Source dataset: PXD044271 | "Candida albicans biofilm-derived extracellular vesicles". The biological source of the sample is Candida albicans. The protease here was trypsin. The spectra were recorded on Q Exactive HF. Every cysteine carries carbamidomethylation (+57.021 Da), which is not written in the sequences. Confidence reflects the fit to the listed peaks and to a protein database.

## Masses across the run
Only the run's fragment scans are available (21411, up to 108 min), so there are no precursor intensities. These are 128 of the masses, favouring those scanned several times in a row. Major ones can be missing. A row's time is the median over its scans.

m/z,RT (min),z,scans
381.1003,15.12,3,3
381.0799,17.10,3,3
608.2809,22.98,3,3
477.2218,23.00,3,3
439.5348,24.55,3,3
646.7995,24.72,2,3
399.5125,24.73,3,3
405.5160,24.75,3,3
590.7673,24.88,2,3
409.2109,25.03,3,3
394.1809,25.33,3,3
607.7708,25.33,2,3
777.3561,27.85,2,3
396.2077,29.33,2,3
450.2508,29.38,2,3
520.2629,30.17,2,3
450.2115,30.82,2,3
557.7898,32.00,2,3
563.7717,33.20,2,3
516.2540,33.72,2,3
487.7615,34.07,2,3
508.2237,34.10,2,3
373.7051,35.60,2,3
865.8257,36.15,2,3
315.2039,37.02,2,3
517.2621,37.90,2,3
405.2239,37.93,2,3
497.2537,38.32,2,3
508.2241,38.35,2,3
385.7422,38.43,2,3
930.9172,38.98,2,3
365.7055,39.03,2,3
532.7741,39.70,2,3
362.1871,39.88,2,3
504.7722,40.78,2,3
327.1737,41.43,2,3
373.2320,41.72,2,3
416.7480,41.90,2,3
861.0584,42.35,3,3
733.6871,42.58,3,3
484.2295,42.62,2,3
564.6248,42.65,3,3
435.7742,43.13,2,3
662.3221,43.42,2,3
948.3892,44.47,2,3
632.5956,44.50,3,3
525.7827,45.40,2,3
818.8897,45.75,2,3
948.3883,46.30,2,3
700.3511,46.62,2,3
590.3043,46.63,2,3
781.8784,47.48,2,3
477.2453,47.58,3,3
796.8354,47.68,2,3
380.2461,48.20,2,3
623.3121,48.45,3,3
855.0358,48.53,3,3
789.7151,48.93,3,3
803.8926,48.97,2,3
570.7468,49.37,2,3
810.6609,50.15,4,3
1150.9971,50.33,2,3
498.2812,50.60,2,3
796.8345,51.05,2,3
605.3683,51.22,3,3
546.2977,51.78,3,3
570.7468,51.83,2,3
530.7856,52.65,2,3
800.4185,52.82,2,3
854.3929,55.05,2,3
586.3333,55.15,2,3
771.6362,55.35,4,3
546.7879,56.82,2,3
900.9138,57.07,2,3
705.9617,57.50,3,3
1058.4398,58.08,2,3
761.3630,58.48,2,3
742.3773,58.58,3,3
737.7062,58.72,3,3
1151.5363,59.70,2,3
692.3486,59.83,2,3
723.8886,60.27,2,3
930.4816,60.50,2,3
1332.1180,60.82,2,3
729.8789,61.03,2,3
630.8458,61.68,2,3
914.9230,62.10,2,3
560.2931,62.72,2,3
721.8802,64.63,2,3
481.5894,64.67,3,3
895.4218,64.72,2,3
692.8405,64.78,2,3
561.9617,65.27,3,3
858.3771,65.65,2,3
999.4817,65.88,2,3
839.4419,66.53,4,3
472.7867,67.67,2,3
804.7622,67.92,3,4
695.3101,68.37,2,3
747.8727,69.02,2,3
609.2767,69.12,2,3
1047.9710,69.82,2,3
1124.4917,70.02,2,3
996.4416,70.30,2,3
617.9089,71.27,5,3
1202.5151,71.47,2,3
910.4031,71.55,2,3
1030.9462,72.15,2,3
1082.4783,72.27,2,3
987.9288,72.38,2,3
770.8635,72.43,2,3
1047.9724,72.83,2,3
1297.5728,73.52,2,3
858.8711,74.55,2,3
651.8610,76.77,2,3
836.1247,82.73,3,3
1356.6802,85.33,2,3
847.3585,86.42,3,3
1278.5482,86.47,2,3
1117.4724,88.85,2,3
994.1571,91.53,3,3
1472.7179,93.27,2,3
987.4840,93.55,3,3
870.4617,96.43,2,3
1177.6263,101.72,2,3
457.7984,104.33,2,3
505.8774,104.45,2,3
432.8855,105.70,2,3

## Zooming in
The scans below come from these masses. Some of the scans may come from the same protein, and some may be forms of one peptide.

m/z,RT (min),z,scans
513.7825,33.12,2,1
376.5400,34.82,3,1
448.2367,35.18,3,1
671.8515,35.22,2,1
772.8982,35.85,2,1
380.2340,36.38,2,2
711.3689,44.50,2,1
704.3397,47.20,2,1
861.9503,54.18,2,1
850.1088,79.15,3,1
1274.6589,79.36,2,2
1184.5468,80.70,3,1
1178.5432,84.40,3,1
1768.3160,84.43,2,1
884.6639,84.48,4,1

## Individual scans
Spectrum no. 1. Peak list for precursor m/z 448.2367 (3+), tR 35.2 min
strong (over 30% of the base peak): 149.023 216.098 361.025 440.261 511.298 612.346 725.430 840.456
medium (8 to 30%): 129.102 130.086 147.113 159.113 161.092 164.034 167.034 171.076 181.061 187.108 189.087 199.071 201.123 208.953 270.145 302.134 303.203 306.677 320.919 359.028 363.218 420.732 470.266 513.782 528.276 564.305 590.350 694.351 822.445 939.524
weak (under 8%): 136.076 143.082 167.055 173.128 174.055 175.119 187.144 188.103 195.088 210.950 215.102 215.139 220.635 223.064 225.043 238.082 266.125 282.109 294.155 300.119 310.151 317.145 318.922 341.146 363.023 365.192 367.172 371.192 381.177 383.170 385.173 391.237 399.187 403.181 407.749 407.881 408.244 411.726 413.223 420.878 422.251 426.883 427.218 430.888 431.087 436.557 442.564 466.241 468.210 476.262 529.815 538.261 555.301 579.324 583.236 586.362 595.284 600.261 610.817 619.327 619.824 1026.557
Peptide candidates:
* SQTSVDLTAHGVK: 99%
Protein: Agglutinin-like protein 3 (ALS3, Q59L12)
Fragment ions: 129.102 y1-H2O; 130.086 y1-NH3; 147.113 y1; 159.113 internal SV-CO; 161.092 internal TS-CO; 171.076 internal TS-H2O; 187.108 internal SV; 187.144 internal LT-CO; 188.103 a2; 189.087 internal TS; 195.088 internal HG; 199.071 b2-NH3; 215.102 internal VD; 215.139 internal LT; 216.098 b2; 220.635 y4 2+; 266.125 internal AHG; 294.155 internal HGV; 300.119 b3-NH3; 302.134 internal SVD; 303.203 y3; 306.677 y6 2+; 310.151 internal TAH; 317.145 b3; 363.218 y7 2+; 365.192 internal AHGV; 367.172 internal TAHG; 403.181 internal TSVD; 411.726 y8-H2O 2+; 420.732 y8 2+; 422.251 y4-H2O; 440.261 y4; 442.564 parent-NH3 3+; 470.266 y9 2+; 511.298 y5; 513.782 y10 2+; 555.301 y11-H2O 2+; 564.305 y11 2+; 600.261 b6-H2O; 612.346 y6; 619.327 y12-H2O 2+; 619.824 y12-NH3 2+; 725.430 y7; 822.445 y8-H2O; 840.456 y8; 939.524 y9; 1026.557 y10

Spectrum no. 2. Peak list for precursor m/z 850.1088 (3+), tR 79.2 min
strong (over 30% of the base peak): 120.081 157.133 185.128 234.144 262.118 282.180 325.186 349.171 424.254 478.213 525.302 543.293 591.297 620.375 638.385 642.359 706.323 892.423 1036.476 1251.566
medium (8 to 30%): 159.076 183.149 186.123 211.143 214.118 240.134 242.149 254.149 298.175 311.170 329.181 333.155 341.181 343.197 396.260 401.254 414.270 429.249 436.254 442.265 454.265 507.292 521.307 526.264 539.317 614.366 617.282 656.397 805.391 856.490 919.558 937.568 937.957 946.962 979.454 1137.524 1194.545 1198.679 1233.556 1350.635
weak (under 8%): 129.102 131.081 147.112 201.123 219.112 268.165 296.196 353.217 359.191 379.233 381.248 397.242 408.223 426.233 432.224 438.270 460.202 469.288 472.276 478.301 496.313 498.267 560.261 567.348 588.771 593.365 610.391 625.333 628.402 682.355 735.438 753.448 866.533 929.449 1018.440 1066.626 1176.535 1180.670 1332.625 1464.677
Peptide candidates:
* ALGTVTLPLAFNVGGTGSSVDLEDSK: 99%
Protein: Agglutinin-like protein 3 (ALS3, Q59L12) (or a close relative)
Fragment ions: 120.081 imm F; 129.102 y1-H2O; 131.081 internal GT-CO; 147.112 y1; 157.133 a2; 159.076 internal GT; 183.149 internal LP-CO; 185.128 b2; 186.123 internal NV-CO; 201.123 internal TV; 211.143 internal LP; 214.118 internal NV; 219.112 internal AF; 234.144 y2; 242.149 b3; 262.118 internal FN; 282.180 internal PLA; 325.186 b4-H2O; 333.155 internal AFN; 343.197 b4; 349.171 y3; 359.191 internal GTVT; 414.270 a5; 424.254 b5-H2O; 429.249 internal PLAF; 432.224 internal AFNV; 442.265 b5; 460.202 y4-H2O; 478.213 y4; 525.302 b6-H2O; 543.293 internal PLAFN; 560.261 y11-H2O 2+; 588.771 y12-H2O 2+; 591.297 y5; 617.282 y13-H2O 2+; 628.402 a7; 638.385 b7-H2O; 642.359 internal PLAFNV; 656.397 b7; 706.323 y6; 735.438 b8-H2O; 753.448 b8; 805.391 y7; 866.533 b9; 892.423 y8; 919.558 b10-H2O; 937.568 b10; 937.957 y19-H2O 2+; 946.962 y19 2+; 979.454 y9; 1036.476 y10; 1066.626 b11-H2O; 1137.524 y11; 1176.535 y12-H2O; 1180.670 b12-H2O; 1194.545 y12; 1198.679 b12; 1233.556 y13-H2O; 1251.566 y13; 1332.625 y14-H2O; 1350.635 y14; 1464.677 y15

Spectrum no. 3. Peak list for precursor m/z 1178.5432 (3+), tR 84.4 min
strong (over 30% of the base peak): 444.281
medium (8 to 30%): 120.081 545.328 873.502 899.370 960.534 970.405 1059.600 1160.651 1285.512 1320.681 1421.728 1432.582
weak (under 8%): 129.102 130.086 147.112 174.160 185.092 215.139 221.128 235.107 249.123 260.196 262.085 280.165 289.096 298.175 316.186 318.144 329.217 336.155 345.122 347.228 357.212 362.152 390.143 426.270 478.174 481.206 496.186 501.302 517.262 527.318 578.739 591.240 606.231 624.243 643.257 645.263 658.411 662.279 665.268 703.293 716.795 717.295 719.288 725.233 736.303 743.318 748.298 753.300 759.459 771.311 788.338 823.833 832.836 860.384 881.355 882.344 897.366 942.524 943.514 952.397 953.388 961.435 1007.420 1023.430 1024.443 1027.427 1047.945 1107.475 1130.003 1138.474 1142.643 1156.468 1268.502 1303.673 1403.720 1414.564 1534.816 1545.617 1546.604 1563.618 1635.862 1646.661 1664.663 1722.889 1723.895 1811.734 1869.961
Peptide candidates:
* YATCQFQAGEEFMTFSTLTCTVSNTLTPSIK: 99%
Protein: Agglutinin-like protein 3 (ALS3, Q59L12)
Fragment ions: 120.081 imm F; 129.102 y1-H2O; 130.086 y1-NH3; 147.112 y1; 185.092 internal PS; 215.139 internal TL; 221.128 internal TF-CO; 235.107 b2; 249.123 internal TF; 260.196 y2; 262.085 internal TC; 280.165 internal PSI-H2O; 289.096 internal CQ; 298.175 internal PSI; 316.186 internal TLT; 318.144 b3-H2O; 329.217 y3-H2O; 336.155 b3; 347.228 y3; 390.143 internal TCQ; 426.270 y4-H2O; 444.281 y4; 478.174 b4-H2O; 496.186 b4; 527.318 y5-H2O; 545.328 y5; 606.231 b5-H2O; 624.243 b5; 658.411 y6; 743.318 a6; 753.300 b6-H2O; 759.459 y7; 771.311 b6; 873.502 y8; 881.355 b7-H2O; 882.344 b7-NH3; 899.370 b7; 942.524 y9-H2O; 943.514 y9-NH3; 952.397 b8-H2O; 953.388 b8-NH3; 960.534 y9; 970.405 b8; 1027.427 b9; 1059.600 y10; 1142.643 y11-H2O; 1156.468 b10; 1160.651 y11; 1285.512 b11; 1320.681 y12; 1403.720 y13-H2O; 1414.564 b12-H2O; 1421.728 y13; 1432.582 b12; 1534.816 y14; 1545.617 b13-H2O; 1546.604 b13-NH3; 1563.618 b13; 1635.862 y15; 1646.661 b14-H2O; 1664.663 b14; 1722.889 y16; 1723.895 y16 13C; 1811.734 b15; 1869.961 y17

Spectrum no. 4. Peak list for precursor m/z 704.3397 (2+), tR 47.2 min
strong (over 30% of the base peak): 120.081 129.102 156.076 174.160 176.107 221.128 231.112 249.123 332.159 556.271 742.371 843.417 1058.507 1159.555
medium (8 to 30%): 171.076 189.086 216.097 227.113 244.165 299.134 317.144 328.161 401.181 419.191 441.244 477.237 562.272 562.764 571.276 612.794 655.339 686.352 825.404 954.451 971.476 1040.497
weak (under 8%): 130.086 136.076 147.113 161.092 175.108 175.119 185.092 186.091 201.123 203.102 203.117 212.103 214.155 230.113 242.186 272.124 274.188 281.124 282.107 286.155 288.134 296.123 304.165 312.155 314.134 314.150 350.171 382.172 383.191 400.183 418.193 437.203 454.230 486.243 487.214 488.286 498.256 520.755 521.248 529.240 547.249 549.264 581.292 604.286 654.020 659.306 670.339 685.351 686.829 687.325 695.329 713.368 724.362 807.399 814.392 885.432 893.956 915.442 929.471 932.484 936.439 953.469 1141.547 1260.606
Peptide candidates:
* FTTSQTSVDLTAH: 99%
Protein: Agglutinin-like protein 3 (ALS3, Q59L12)
Fragment ions: 120.081 imm F; 156.076 y1; 161.092 internal TS-CO; 171.076 internal TS-H2O; 175.108 internal TT-CO; 185.092 internal TT-H2O; 189.086 internal TS; 203.102 internal TT; 212.103 internal QT-H2O; 216.097 internal SQ; 221.128 a2; 227.113 y2; 230.113 internal QT; 231.112 b2-H2O; 249.123 b2; 299.134 internal TSQ-H2O; 317.144 internal TSQ; 328.161 y3; 332.159 b3-H2O; 350.171 b3; 418.193 internal TTSQ; 419.191 b4-H2O; 437.203 b4; 441.244 y4; 477.237 y9-H2O 2+; 486.243 y9 2+; 520.755 y10-H2O 2+; 521.248 y10-NH3 2+; 547.249 b5-H2O; 556.271 y5; 571.276 y11-H2O 2+; 655.339 y6; 695.329 parent-H2O 2+; 724.362 y7-H2O; 742.371 y7; 825.404 y8-H2O; 843.417 y8; 953.469 y9-H2O; 954.451 y9-NH3; 971.476 y9; 1040.497 y10-H2O; 1058.507 y10; 1141.547 y11-H2O; 1159.555 y11; 1260.606 y12

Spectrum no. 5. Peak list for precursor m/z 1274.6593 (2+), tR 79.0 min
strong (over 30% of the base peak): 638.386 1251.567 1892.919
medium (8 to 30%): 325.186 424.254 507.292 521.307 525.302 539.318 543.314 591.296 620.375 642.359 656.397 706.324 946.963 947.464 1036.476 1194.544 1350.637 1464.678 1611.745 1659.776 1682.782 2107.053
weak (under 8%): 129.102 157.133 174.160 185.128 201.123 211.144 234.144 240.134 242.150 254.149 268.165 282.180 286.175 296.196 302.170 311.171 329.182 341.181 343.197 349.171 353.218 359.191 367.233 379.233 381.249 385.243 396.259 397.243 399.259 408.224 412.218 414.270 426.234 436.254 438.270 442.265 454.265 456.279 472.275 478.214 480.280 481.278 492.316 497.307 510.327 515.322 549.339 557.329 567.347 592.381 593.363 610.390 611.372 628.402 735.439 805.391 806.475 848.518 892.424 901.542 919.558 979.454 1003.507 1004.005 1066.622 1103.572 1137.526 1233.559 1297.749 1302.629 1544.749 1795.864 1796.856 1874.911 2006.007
The same neutral mass as scan 2, in a different charge state and at about the same time. Shared peaks include that scan's y9, y10, y11, y12, y13, y14, y15 and y19 2+.
Peptide candidates:
* ALGTVTLPLAFNVGGTGSSVDLEDSK: 99%
Protein: Agglutinin-like protein 3 (ALS3, Q59L12) (or a close relative)
Fragment ions: 129.102 y1-H2O; 157.133 a2; 185.128 b2; 201.123 internal TV; 211.144 internal LP; 234.144 y2; 242.150 b3; 282.180 internal PLA; 302.170 internal TVT; 325.186 b4-H2O; 343.197 b4; 349.171 y3; 359.191 internal GTVT; 414.270 a5; 424.254 b5-H2O; 442.265 b5; 478.214 y4; 515.322 a6; 525.302 b6-H2O; 543.314 b6; 591.296 y5; 628.402 a7; 638.386 b7-H2O; 642.359 internal PLAFNV; 656.397 b7; 706.324 y6; 735.439 b8-H2O; 805.391 y7; 848.518 b9-H2O; 892.424 y8; 919.558 b10-H2O; 946.963 y19 2+; 947.464 y19 2+ 13C; 979.454 y9; 1003.507 y20 2+; 1004.005 y20 2+ 13C; 1036.476 y10; 1066.622 b11-H2O; 1103.572 y22 2+; 1137.526 y11; 1194.544 y12; 1233.559 y13-H2O; 1251.567 y13; 1297.749 b13; 1350.637 y14; 1464.678 y15; 1611.745 y16; 1682.782 y17; 1795.864 y18; 1796.856 y18 13C; 1874.911 y19-H2O; 1892.919 y19; 2006.007 y20; 2107.053 y21

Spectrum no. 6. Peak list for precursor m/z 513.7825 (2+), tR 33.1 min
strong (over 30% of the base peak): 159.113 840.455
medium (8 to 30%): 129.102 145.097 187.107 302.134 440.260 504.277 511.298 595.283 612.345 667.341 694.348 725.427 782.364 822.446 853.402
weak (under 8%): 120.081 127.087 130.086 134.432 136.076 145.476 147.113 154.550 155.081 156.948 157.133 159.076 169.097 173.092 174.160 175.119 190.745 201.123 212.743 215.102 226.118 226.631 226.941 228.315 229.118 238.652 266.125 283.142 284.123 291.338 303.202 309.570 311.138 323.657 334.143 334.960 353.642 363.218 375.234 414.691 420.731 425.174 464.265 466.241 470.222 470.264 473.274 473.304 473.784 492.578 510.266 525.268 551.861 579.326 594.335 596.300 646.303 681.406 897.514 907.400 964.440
Against scan 1, this peptide measures about 316.14 Da lighter. The peaks in common include that scan's y4, y5, y6, y7, y7 2+, y8, y8 2+ and y9 2+.
Peptide candidates:
* SVDLTAHGVK: 99%
Protein: Agglutinin-like protein 3 (ALS3, Q59L12)
Fragment ions: 129.102 y1-H2O; 130.086 y1-NH3; 145.097 internal TA-CO; 147.113 y1; 155.081 internal TA-H2O; 159.113 a2; 169.097 b2-H2O; 173.092 internal TA; 187.107 b2; 201.123 internal DL-CO; 215.102 internal VD; 229.118 internal DL; 266.125 internal AHG; 284.123 b3-H2O; 302.134 b3; 303.202 y3; 363.218 y7 2+; 420.731 y8 2+; 440.260 y4; 470.264 y9 2+; 511.298 y5; 594.335 y6-H2O; 612.345 y6; 725.427 y7; 822.446 y8-H2O; 840.455 y8

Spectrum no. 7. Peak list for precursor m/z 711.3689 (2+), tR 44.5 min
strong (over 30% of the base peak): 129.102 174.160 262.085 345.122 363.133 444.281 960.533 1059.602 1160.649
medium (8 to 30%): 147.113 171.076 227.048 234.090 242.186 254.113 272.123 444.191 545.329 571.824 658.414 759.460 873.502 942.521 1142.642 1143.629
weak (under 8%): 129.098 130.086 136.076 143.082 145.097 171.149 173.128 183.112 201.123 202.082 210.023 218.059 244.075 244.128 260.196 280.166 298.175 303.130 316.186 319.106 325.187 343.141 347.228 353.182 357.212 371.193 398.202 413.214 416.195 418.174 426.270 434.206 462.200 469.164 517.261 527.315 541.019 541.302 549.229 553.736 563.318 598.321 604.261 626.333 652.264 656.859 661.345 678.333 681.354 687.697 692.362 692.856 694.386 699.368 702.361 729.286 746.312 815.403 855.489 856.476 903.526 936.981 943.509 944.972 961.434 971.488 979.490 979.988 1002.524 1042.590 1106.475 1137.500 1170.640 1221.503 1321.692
Compared with scan 3, this peptide measures about 2111.88 Da lighter. The peaks in common include scan 3's y4, y5, y6, y7, y8, y9, y10 and y11.
Peptide candidates:
* TCTVSNTLTPSIK: 99%
Protein: Agglutinin-like protein 3 (ALS3, Q59L12)
Fragment ions: 129.102 y1-H2O; 130.086 y1-NH3; 147.113 y1; 173.128 internal TV-CO; 183.112 internal TV-H2O; 201.123 internal TV; 202.082 internal SN; 234.090 a2; 242.186 y2-H2O; 244.075 b2-H2O; 260.196 y2; 262.085 b2; 280.166 internal PSI-H2O; 298.175 internal PSI; 303.130 internal SNT; 316.186 internal TLT; 345.122 b3-H2O; 347.228 y3; 363.133 b3; 426.270 y4-H2O; 434.206 a4; 444.191 b4-H2O; 444.281 y4; 462.200 b4; 527.315 y5-H2O; 545.329 y5; 549.229 b5; 571.824 y11-H2O 2+; 658.414 y6; 702.361 parent-H2O 2+; 746.312 b7-H2O; 759.460 y7; 855.489 y8-H2O; 856.476 y8-NH3; 873.502 y8; 942.521 y9-H2O; 943.509 y9-NH3; 960.533 y9; 961.434 b9-NH3; 1059.602 y10; 1142.642 y11-H2O; 1143.629 y11-NH3; 1160.649 y11

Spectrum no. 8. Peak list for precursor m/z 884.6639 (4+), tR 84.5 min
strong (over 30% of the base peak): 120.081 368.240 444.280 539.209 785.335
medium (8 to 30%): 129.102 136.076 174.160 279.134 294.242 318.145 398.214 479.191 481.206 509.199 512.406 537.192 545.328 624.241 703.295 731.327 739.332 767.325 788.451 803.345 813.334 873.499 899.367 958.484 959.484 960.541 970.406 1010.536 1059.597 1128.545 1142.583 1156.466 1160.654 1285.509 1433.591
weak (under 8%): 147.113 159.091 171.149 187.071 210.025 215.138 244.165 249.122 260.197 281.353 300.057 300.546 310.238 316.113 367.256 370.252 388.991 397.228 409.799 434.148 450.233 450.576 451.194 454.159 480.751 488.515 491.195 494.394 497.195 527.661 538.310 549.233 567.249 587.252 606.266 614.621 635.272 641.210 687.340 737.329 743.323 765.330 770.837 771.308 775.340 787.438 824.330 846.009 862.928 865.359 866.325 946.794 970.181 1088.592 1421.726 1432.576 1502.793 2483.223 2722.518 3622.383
Peptide candidates:
* YATCQFQAGEEFMTFSTLTCTVSNTLTPSIK isolated at M+2: 99%
Protein: Agglutinin-like protein 3 (ALS3, Q59L12)
Fragment ions: 120.081 imm F; 129.102 y1-H2O; 136.076 imm Y; 147.113 y1; 260.197 y2; 316.113 internal GEE; 318.145 b3-H2O; 444.280 y4; 545.328 y5; 624.241 b5; 771.308 b6; 873.499 y8; 899.367 b7; 960.541 y9; 970.406 b8; 1059.597 y10; 1156.466 b10; 1160.654 y11; 1285.509 b11; 1421.726 y13; 1432.576 b12; 1433.591 b12 13C

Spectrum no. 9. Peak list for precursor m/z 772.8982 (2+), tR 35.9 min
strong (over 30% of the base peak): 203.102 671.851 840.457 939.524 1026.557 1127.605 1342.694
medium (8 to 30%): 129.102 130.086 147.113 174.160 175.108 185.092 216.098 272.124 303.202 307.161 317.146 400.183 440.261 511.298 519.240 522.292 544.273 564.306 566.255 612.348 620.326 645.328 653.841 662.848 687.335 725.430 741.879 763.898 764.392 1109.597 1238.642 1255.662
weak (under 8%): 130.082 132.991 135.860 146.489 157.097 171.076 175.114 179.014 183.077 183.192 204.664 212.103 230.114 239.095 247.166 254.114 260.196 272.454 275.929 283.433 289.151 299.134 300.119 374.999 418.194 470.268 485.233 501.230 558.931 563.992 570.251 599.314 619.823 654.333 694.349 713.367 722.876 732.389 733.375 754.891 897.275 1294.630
Relative to scan 1, the neutral mass is about 202.09 Da heavier. Shared peaks include that scan's y5, y6, y7, y8, y9, y9 2+, y10 and y11 2+. Moved by the same mass: scan 1's b2 to 418.194 (b4 here), b3 to 519.240 (b5 here).
Peptide candidates:
* TTSQTSVDLTAHGVK: 99%
Protein: Agglutinin-like protein 3 (ALS3, Q59L12)
Fragment ions: 129.102 y1-H2O; 130.086 y1-NH3; 147.113 y1; 157.097 internal GV; 175.108 a2; 185.092 b2-H2O; 203.102 b2; 212.103 internal QT-H2O; 216.098 internal SQ; 230.114 internal QT; 272.124 b3-H2O; 299.134 internal TSQ-H2O; 303.202 y3; 317.146 internal TSQ; 400.183 b4-H2O; 418.194 b4; 440.261 y4; 470.268 y9 2+; 501.230 b5-H2O; 511.298 y5; 519.240 b5; 564.306 y11 2+; 612.348 y6; 619.823 y12-NH3 2+; 620.326 y12-NH3 2+ 13C; 662.848 y13-H2O 2+; 671.851 y13 2+; 687.335 b7-H2O; 713.367 y14-H2O 2+; 725.430 y7; 763.898 parent-H2O 2+; 764.392 parent-NH3 2+; 840.457 y8; 939.524 y9; 1026.557 y10; 1109.597 y11-H2O; 1127.605 y11; 1238.642 y12-NH3; 1255.662 y12; 1342.694 y13

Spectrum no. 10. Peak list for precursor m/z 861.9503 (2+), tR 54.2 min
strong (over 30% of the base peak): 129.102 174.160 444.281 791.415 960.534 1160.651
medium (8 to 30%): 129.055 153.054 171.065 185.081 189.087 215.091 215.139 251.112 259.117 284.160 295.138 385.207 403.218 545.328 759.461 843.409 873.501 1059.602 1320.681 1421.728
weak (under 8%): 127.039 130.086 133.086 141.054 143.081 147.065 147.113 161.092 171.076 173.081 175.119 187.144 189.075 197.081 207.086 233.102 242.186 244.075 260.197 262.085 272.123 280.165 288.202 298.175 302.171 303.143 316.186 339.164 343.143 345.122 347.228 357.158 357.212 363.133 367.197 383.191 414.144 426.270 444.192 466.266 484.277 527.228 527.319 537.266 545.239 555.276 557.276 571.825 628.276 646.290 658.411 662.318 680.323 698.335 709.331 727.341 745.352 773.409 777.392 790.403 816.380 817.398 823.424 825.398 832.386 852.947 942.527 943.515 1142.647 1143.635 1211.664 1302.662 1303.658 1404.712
Against scan 7, this peptide measures about 301.16 Da heavier. The peaks in common include scan 7's y4, y5, y6, y7, y8, y9, y10 and y11.
Peptide candidates:
* STLTCTVSNTLTPSIK: 99%
Protein: Agglutinin-like protein 3 (ALS3, Q59L12)
Fragment ions: 129.102 y1-H2O; 130.086 y1-NH3; 147.113 y1; 161.092 a2; 171.076 b2-H2O; 187.144 internal TL-CO; 189.087 b2; 215.139 internal TL; 242.186 y2-H2O; 244.075 internal TC-H2O; 260.197 y2; 262.085 internal TC; 280.165 internal PSI-H2O; 284.160 b3-H2O; 298.175 internal PSI; 302.171 b3; 316.186 internal TLT; 345.122 internal TCT-H2O; 347.228 y3; 363.133 internal TCT; 385.207 b4-H2O; 403.218 b4; 426.270 y4-H2O; 444.281 y4; 527.319 y5-H2O; 545.239 b5-H2O; 545.328 y5; 571.825 y11-H2O 2+; 646.290 b6-H2O; 658.411 y6; 745.352 b7-H2O; 759.461 y7; 832.386 b8-H2O; 852.947 parent-H2O 2+; 873.501 y8; 942.527 y9-H2O; 943.515 y9-NH3; 960.534 y9; 1059.602 y10; 1142.647 y11-H2O; 1160.651 y11; 1302.662 y12-H2O; 1303.658 y12-NH3; 1320.681 y12; 1404.712 y13-NH3; 1421.728 y13

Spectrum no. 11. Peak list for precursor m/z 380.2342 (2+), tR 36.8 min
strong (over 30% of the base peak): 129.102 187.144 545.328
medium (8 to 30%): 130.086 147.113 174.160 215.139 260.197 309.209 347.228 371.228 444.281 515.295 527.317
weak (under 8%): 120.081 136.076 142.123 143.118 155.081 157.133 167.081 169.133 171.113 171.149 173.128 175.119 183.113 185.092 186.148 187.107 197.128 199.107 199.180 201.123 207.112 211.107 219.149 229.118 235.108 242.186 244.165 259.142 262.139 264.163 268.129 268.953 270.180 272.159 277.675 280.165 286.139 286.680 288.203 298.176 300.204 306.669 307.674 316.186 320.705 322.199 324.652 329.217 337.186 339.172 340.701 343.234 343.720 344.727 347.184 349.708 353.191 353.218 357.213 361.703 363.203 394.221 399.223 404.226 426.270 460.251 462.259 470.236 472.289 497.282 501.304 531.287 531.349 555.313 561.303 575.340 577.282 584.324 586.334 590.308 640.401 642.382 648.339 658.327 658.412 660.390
Against scan 7, the neutral mass is about 662.27 Da lighter. The peaks in common include that scan's y1, y2, y3, y4, y5 and y6.
Peptide candidates:
* TLTPSIK: 99%
Protein: Agglutinin-like protein 3 (ALS3, Q59L12)
Fragment ions: 129.102 y1-H2O; 130.086 y1-NH3; 147.113 y1; 167.081 internal PS-H2O; 171.113 internal TP-CO; 173.128 internal SI-CO; 183.113 internal SI-H2O; 185.092 internal PS; 187.144 a2; 197.128 b2-H2O; 199.107 internal TP; 201.123 internal SI; 215.139 b2; 242.186 y2-H2O; 260.197 y2; 264.163 y5-H2O 2+; 268.129 internal TPS-H2O; 286.139 internal TPS; 298.176 b3-H2O; 316.186 b3; 320.705 y6-H2O 2+; 329.217 y3-H2O; 347.228 y3; 371.228 parent-H2O 2+; 399.223 internal LTPS; 426.270 y4-H2O; 444.281 y4; 527.317 y5-H2O; 545.328 y5; 640.401 y6-H2O; 658.412 y6

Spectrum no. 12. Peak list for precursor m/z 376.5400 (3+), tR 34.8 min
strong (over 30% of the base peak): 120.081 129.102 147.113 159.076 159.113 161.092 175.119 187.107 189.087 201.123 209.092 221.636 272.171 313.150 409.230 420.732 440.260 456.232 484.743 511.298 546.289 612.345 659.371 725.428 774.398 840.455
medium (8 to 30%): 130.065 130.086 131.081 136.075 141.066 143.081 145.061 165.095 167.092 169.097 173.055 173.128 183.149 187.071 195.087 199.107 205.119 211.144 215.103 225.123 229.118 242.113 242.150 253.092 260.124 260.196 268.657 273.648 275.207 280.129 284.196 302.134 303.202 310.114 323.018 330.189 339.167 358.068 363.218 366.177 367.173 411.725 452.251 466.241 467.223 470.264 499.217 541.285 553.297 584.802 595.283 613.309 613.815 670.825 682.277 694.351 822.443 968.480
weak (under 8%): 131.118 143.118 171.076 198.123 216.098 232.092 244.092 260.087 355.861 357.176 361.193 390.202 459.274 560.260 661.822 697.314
Compared with scan 6, the neutral mass is about 101.05 Da heavier. Shared peaks include scan 6's y4, y5, y6, y7, y7 2+, y8, y8 2+ and y9 2+.
Peptide candidates:
* TSVDLTAHGVK: 99%
Protein: Agglutinin-like protein 3 (ALS3, Q59L12)
Fragment ions: 129.102 y1-H2O; 130.086 y1-NH3; 147.113 y1; 161.092 a2; 171.076 b2-H2O; 189.087 b2; 302.134 internal SVD; 303.202 y3; 363.218 y7 2+; 367.173 internal TAHG; 411.725 y8-H2O 2+; 420.732 y8 2+; 440.260 y4; 470.264 y9 2+; 511.298 y5; 612.345 y6; 725.428 y7; 822.443 y8-H2O; 840.455 y8

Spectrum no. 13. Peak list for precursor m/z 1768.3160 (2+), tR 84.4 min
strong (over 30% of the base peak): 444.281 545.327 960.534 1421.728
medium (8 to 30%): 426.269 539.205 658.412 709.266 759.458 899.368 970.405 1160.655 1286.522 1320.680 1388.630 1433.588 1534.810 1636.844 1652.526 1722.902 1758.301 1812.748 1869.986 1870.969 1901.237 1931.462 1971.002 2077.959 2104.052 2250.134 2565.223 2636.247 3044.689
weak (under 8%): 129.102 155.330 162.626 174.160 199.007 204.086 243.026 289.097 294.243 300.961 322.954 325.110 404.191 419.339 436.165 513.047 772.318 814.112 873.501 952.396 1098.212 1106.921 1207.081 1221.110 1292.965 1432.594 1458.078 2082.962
Peptide candidates:
* YATCQFQAGEEFMTFSTLTCTVSNTLTPSIK isolated at M+2: 99%
Protein: Agglutinin-like protein 3 (ALS3, Q59L12)
Fragment ions: 129.102 y1-H2O; 289.097 internal CQ; 404.191 internal QFQ; 426.269 y4-H2O; 436.165 internal CQF; 444.281 y4; 545.327 y5; 658.412 y6; 759.458 y7; 873.501 y8; 899.368 b7; 952.396 b8-H2O; 960.534 y9; 970.405 b8; 1160.655 y11; 1320.680 y12; 1421.728 y13; 1534.810 y14; 1722.902 y16; 1758.301 parent-H2O 2+; 1971.002 y18

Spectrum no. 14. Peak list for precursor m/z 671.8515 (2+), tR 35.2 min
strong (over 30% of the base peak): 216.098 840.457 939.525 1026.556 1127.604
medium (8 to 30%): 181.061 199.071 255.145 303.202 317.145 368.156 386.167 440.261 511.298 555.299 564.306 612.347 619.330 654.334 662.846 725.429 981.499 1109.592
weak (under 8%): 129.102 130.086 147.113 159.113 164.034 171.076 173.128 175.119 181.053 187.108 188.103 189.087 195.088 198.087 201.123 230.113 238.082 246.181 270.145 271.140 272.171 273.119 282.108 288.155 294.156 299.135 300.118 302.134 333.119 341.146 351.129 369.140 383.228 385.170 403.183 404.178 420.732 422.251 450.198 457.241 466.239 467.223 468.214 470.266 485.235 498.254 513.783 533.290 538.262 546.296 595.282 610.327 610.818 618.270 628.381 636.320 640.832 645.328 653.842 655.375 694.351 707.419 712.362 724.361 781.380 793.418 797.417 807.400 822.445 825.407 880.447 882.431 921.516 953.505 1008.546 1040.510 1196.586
The same neutral mass as scan 1, at another charge and at about the same time. Shared peaks include that scan's y7, y8, y8 2+, y9, y9 2+, y10, y10 2+ and y11 2+.
Peptide candidates:
* SQTSVDLTAHGVK: 99%
Protein: Agglutinin-like protein 3 (ALS3, Q59L12)
Fragment ions: 129.102 y1-H2O; 130.086 y1-NH3; 147.113 y1; 159.113 internal SV-CO; 171.076 internal TS-H2O; 187.108 internal SV; 188.103 a2; 189.087 internal TS; 195.088 internal HG; 198.087 b2-H2O; 199.071 b2-NH3; 216.098 b2; 230.113 internal QT; 246.181 y2; 270.145 internal TSV-H2O; 288.155 internal TSV; 294.156 internal HGV; 299.135 b3-H2O; 300.118 b3-NH3; 302.134 internal SVD; 303.202 y3; 317.145 b3; 386.167 b4-H2O; 403.183 internal TSVD; 404.178 b4; 420.732 y8 2+; 422.251 y4-H2O; 440.261 y4; 470.266 y9 2+; 485.235 b5-H2O; 511.298 y5; 513.783 y10 2+; 555.299 y11-H2O 2+; 564.306 y11 2+; 612.347 y6; 618.270 b6; 619.330 y12-H2O 2+; 662.846 parent-H2O 2+; 707.419 y7-H2O; 725.429 y7; 822.445 y8-H2O; 840.457 y8; 921.516 y9-H2O; 939.525 y9; 1008.546 y10-H2O; 1026.556 y10; 1109.592 y11-H2O; 1127.604 y11; 1196.586 b12

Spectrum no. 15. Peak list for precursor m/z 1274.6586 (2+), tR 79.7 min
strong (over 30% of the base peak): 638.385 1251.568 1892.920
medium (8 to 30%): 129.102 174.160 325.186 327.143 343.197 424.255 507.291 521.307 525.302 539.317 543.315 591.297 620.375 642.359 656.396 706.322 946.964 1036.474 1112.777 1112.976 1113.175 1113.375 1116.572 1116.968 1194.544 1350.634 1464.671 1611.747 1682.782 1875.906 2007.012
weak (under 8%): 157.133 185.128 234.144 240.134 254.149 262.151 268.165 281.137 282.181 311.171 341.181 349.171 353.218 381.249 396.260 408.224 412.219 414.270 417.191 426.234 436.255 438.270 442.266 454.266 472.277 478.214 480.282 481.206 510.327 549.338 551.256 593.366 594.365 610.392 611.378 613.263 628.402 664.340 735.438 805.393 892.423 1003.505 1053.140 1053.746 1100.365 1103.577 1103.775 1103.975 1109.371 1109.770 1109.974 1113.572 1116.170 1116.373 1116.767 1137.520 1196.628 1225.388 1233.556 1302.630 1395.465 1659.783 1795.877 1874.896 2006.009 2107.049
The same precursor as scan 5. Shared peaks include scan 5's y16, y17, y18, y19, y19 2+, y20, y20 2+ and y21.
Peptide candidates:
* ALGTVTLPLAFNVGGTGSSVDLEDSK: 99%
Protein: Agglutinin-like protein 3 (ALS3, Q59L12) (or a close relative)
Fragment ions: 129.102 y1-H2O; 157.133 a2; 185.128 b2; 234.144 y2; 282.181 internal PLA; 325.186 b4-H2O; 343.197 b4; 349.171 y3; 414.270 a5; 424.255 b5-H2O; 442.266 b5; 478.214 y4; 525.302 b6-H2O; 543.315 b6; 591.297 y5; 628.402 a7; 638.385 b7-H2O; 642.359 internal PLAFNV; 656.396 b7; 706.322 y6; 735.438 b8-H2O; 805.393 y7; 892.423 y8; 946.964 y19 2+; 1003.505 y20 2+; 1036.474 y10; 1137.520 y11; 1194.544 y12; 1233.556 y13-H2O; 1251.568 y13; 1350.634 y14; 1464.671 y15; 1611.747 y16; 1682.782 y17; 1795.877 y18; 1874.896 y19-H2O; 1875.906 y19-NH3; 1892.920 y19; 2006.009 y20; 2007.012 y20 13C; 2107.049 y21

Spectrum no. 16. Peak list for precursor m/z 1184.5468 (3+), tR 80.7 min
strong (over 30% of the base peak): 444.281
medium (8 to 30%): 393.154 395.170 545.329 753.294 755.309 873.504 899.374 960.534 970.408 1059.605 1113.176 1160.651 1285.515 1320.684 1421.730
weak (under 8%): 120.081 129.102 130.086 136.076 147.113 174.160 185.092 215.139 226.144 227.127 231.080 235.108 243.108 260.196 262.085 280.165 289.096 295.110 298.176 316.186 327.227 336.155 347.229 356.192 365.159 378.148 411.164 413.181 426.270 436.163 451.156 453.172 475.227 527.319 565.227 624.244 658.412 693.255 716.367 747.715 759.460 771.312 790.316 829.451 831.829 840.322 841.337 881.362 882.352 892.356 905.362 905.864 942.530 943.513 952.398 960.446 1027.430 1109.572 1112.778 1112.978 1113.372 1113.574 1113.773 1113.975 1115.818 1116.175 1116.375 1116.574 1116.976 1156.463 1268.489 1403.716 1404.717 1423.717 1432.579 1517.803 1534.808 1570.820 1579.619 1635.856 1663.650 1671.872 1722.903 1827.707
Peptide candidates:
* YATCQFQAGEEFM(ox)TFSTLTCTVSNTLTPSIK isolated at M+2: 99%
Protein: Agglutinin-like protein 3 (ALS3, Q59L12)
Fragment ions: 120.081 imm F; 129.102 y1-H2O; 130.086 y1-NH3; 136.076 imm Y; 147.113 y1; 185.092 internal PS; 215.139 internal TL; 235.108 b2; 260.196 y2; 262.085 internal TC; 280.165 internal PSI-H2O; 289.096 internal CQ; 295.110 internal FM(ox); 298.176 internal PSI; 316.186 internal TLT; 336.155 b3; 347.229 y3; 426.270 y4-H2O; 436.163 internal CQF; 444.281 y4; 475.227 internal QFQA; 527.319 y5-H2O; 545.329 y5; 624.244 b5; 658.412 y6; 759.460 y7; 771.312 b6; 873.504 y8; 881.362 b7-H2O; 882.352 b7-NH3; 899.374 b7; 942.530 y9-H2O; 943.513 y9-NH3; 952.398 b8-H2O; 960.534 y9; 970.408 b8; 1027.430 b9; 1059.605 y10; 1156.463 b10; 1160.651 y11; 1268.489 b11-NH3; 1285.515 b11; 1320.684 y12; 1403.716 y13-H2O; 1404.717 y13-H2O 13C; 1421.730 y13; 1432.579 b12; 1534.808 y14; 1579.619 b13; 1635.856 y15; 1663.650 b14-NH3; 1722.903 y16

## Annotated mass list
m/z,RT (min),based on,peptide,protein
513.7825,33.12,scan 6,SVDLTAHGVK,ALS3
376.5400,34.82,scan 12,TSVDLTAHGVK,ALS3
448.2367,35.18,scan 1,SQTSVDLTAHGVK,ALS3
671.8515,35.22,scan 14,SQTSVDLTAHGVK,ALS3
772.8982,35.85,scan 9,TTSQTSVDLTAHGVK,ALS3
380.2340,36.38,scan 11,TLTPSIK,ALS3
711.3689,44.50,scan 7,TCTVSNTLTPSIK,ALS3
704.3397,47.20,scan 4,FTTSQTSVDLTAH,ALS3
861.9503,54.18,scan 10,STLTCTVSNTLTPSIK,ALS3
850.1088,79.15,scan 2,ALGTVTLPLAFNVGGTGSSVDLEDSK,ALS3 (or a close relative)
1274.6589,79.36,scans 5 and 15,ALGTVTLPLAFNVGGTGSSVDLEDSK,ALS3 (or a close relative)
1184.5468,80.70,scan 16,YATCQFQAGEEFM(ox)TFSTLTCTVSNTLTPSIK isolated at M+2,ALS3
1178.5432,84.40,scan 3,YATCQFQAGEEFMTFSTLTCTVSNTLTPSIK,ALS3
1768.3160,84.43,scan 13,YATCQFQAGEEFMTFSTLTCTVSNTLTPSIK isolated at M+2,ALS3
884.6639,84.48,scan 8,YATCQFQAGEEFMTFSTLTCTVSNTLTPSIK isolated at M+2,ALS3

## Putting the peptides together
- Scans 1, 2, 3, 4, 5, 6, 7, 8, 9, 10, 11, 12, 13, 14, 15 and 16: 10 peptides of Agglutinin-like protein 3 (ALS3, Q59L12). These scans cover residues 77-149 of its 1155 residues. 1 of the peptides could also come from a close relative.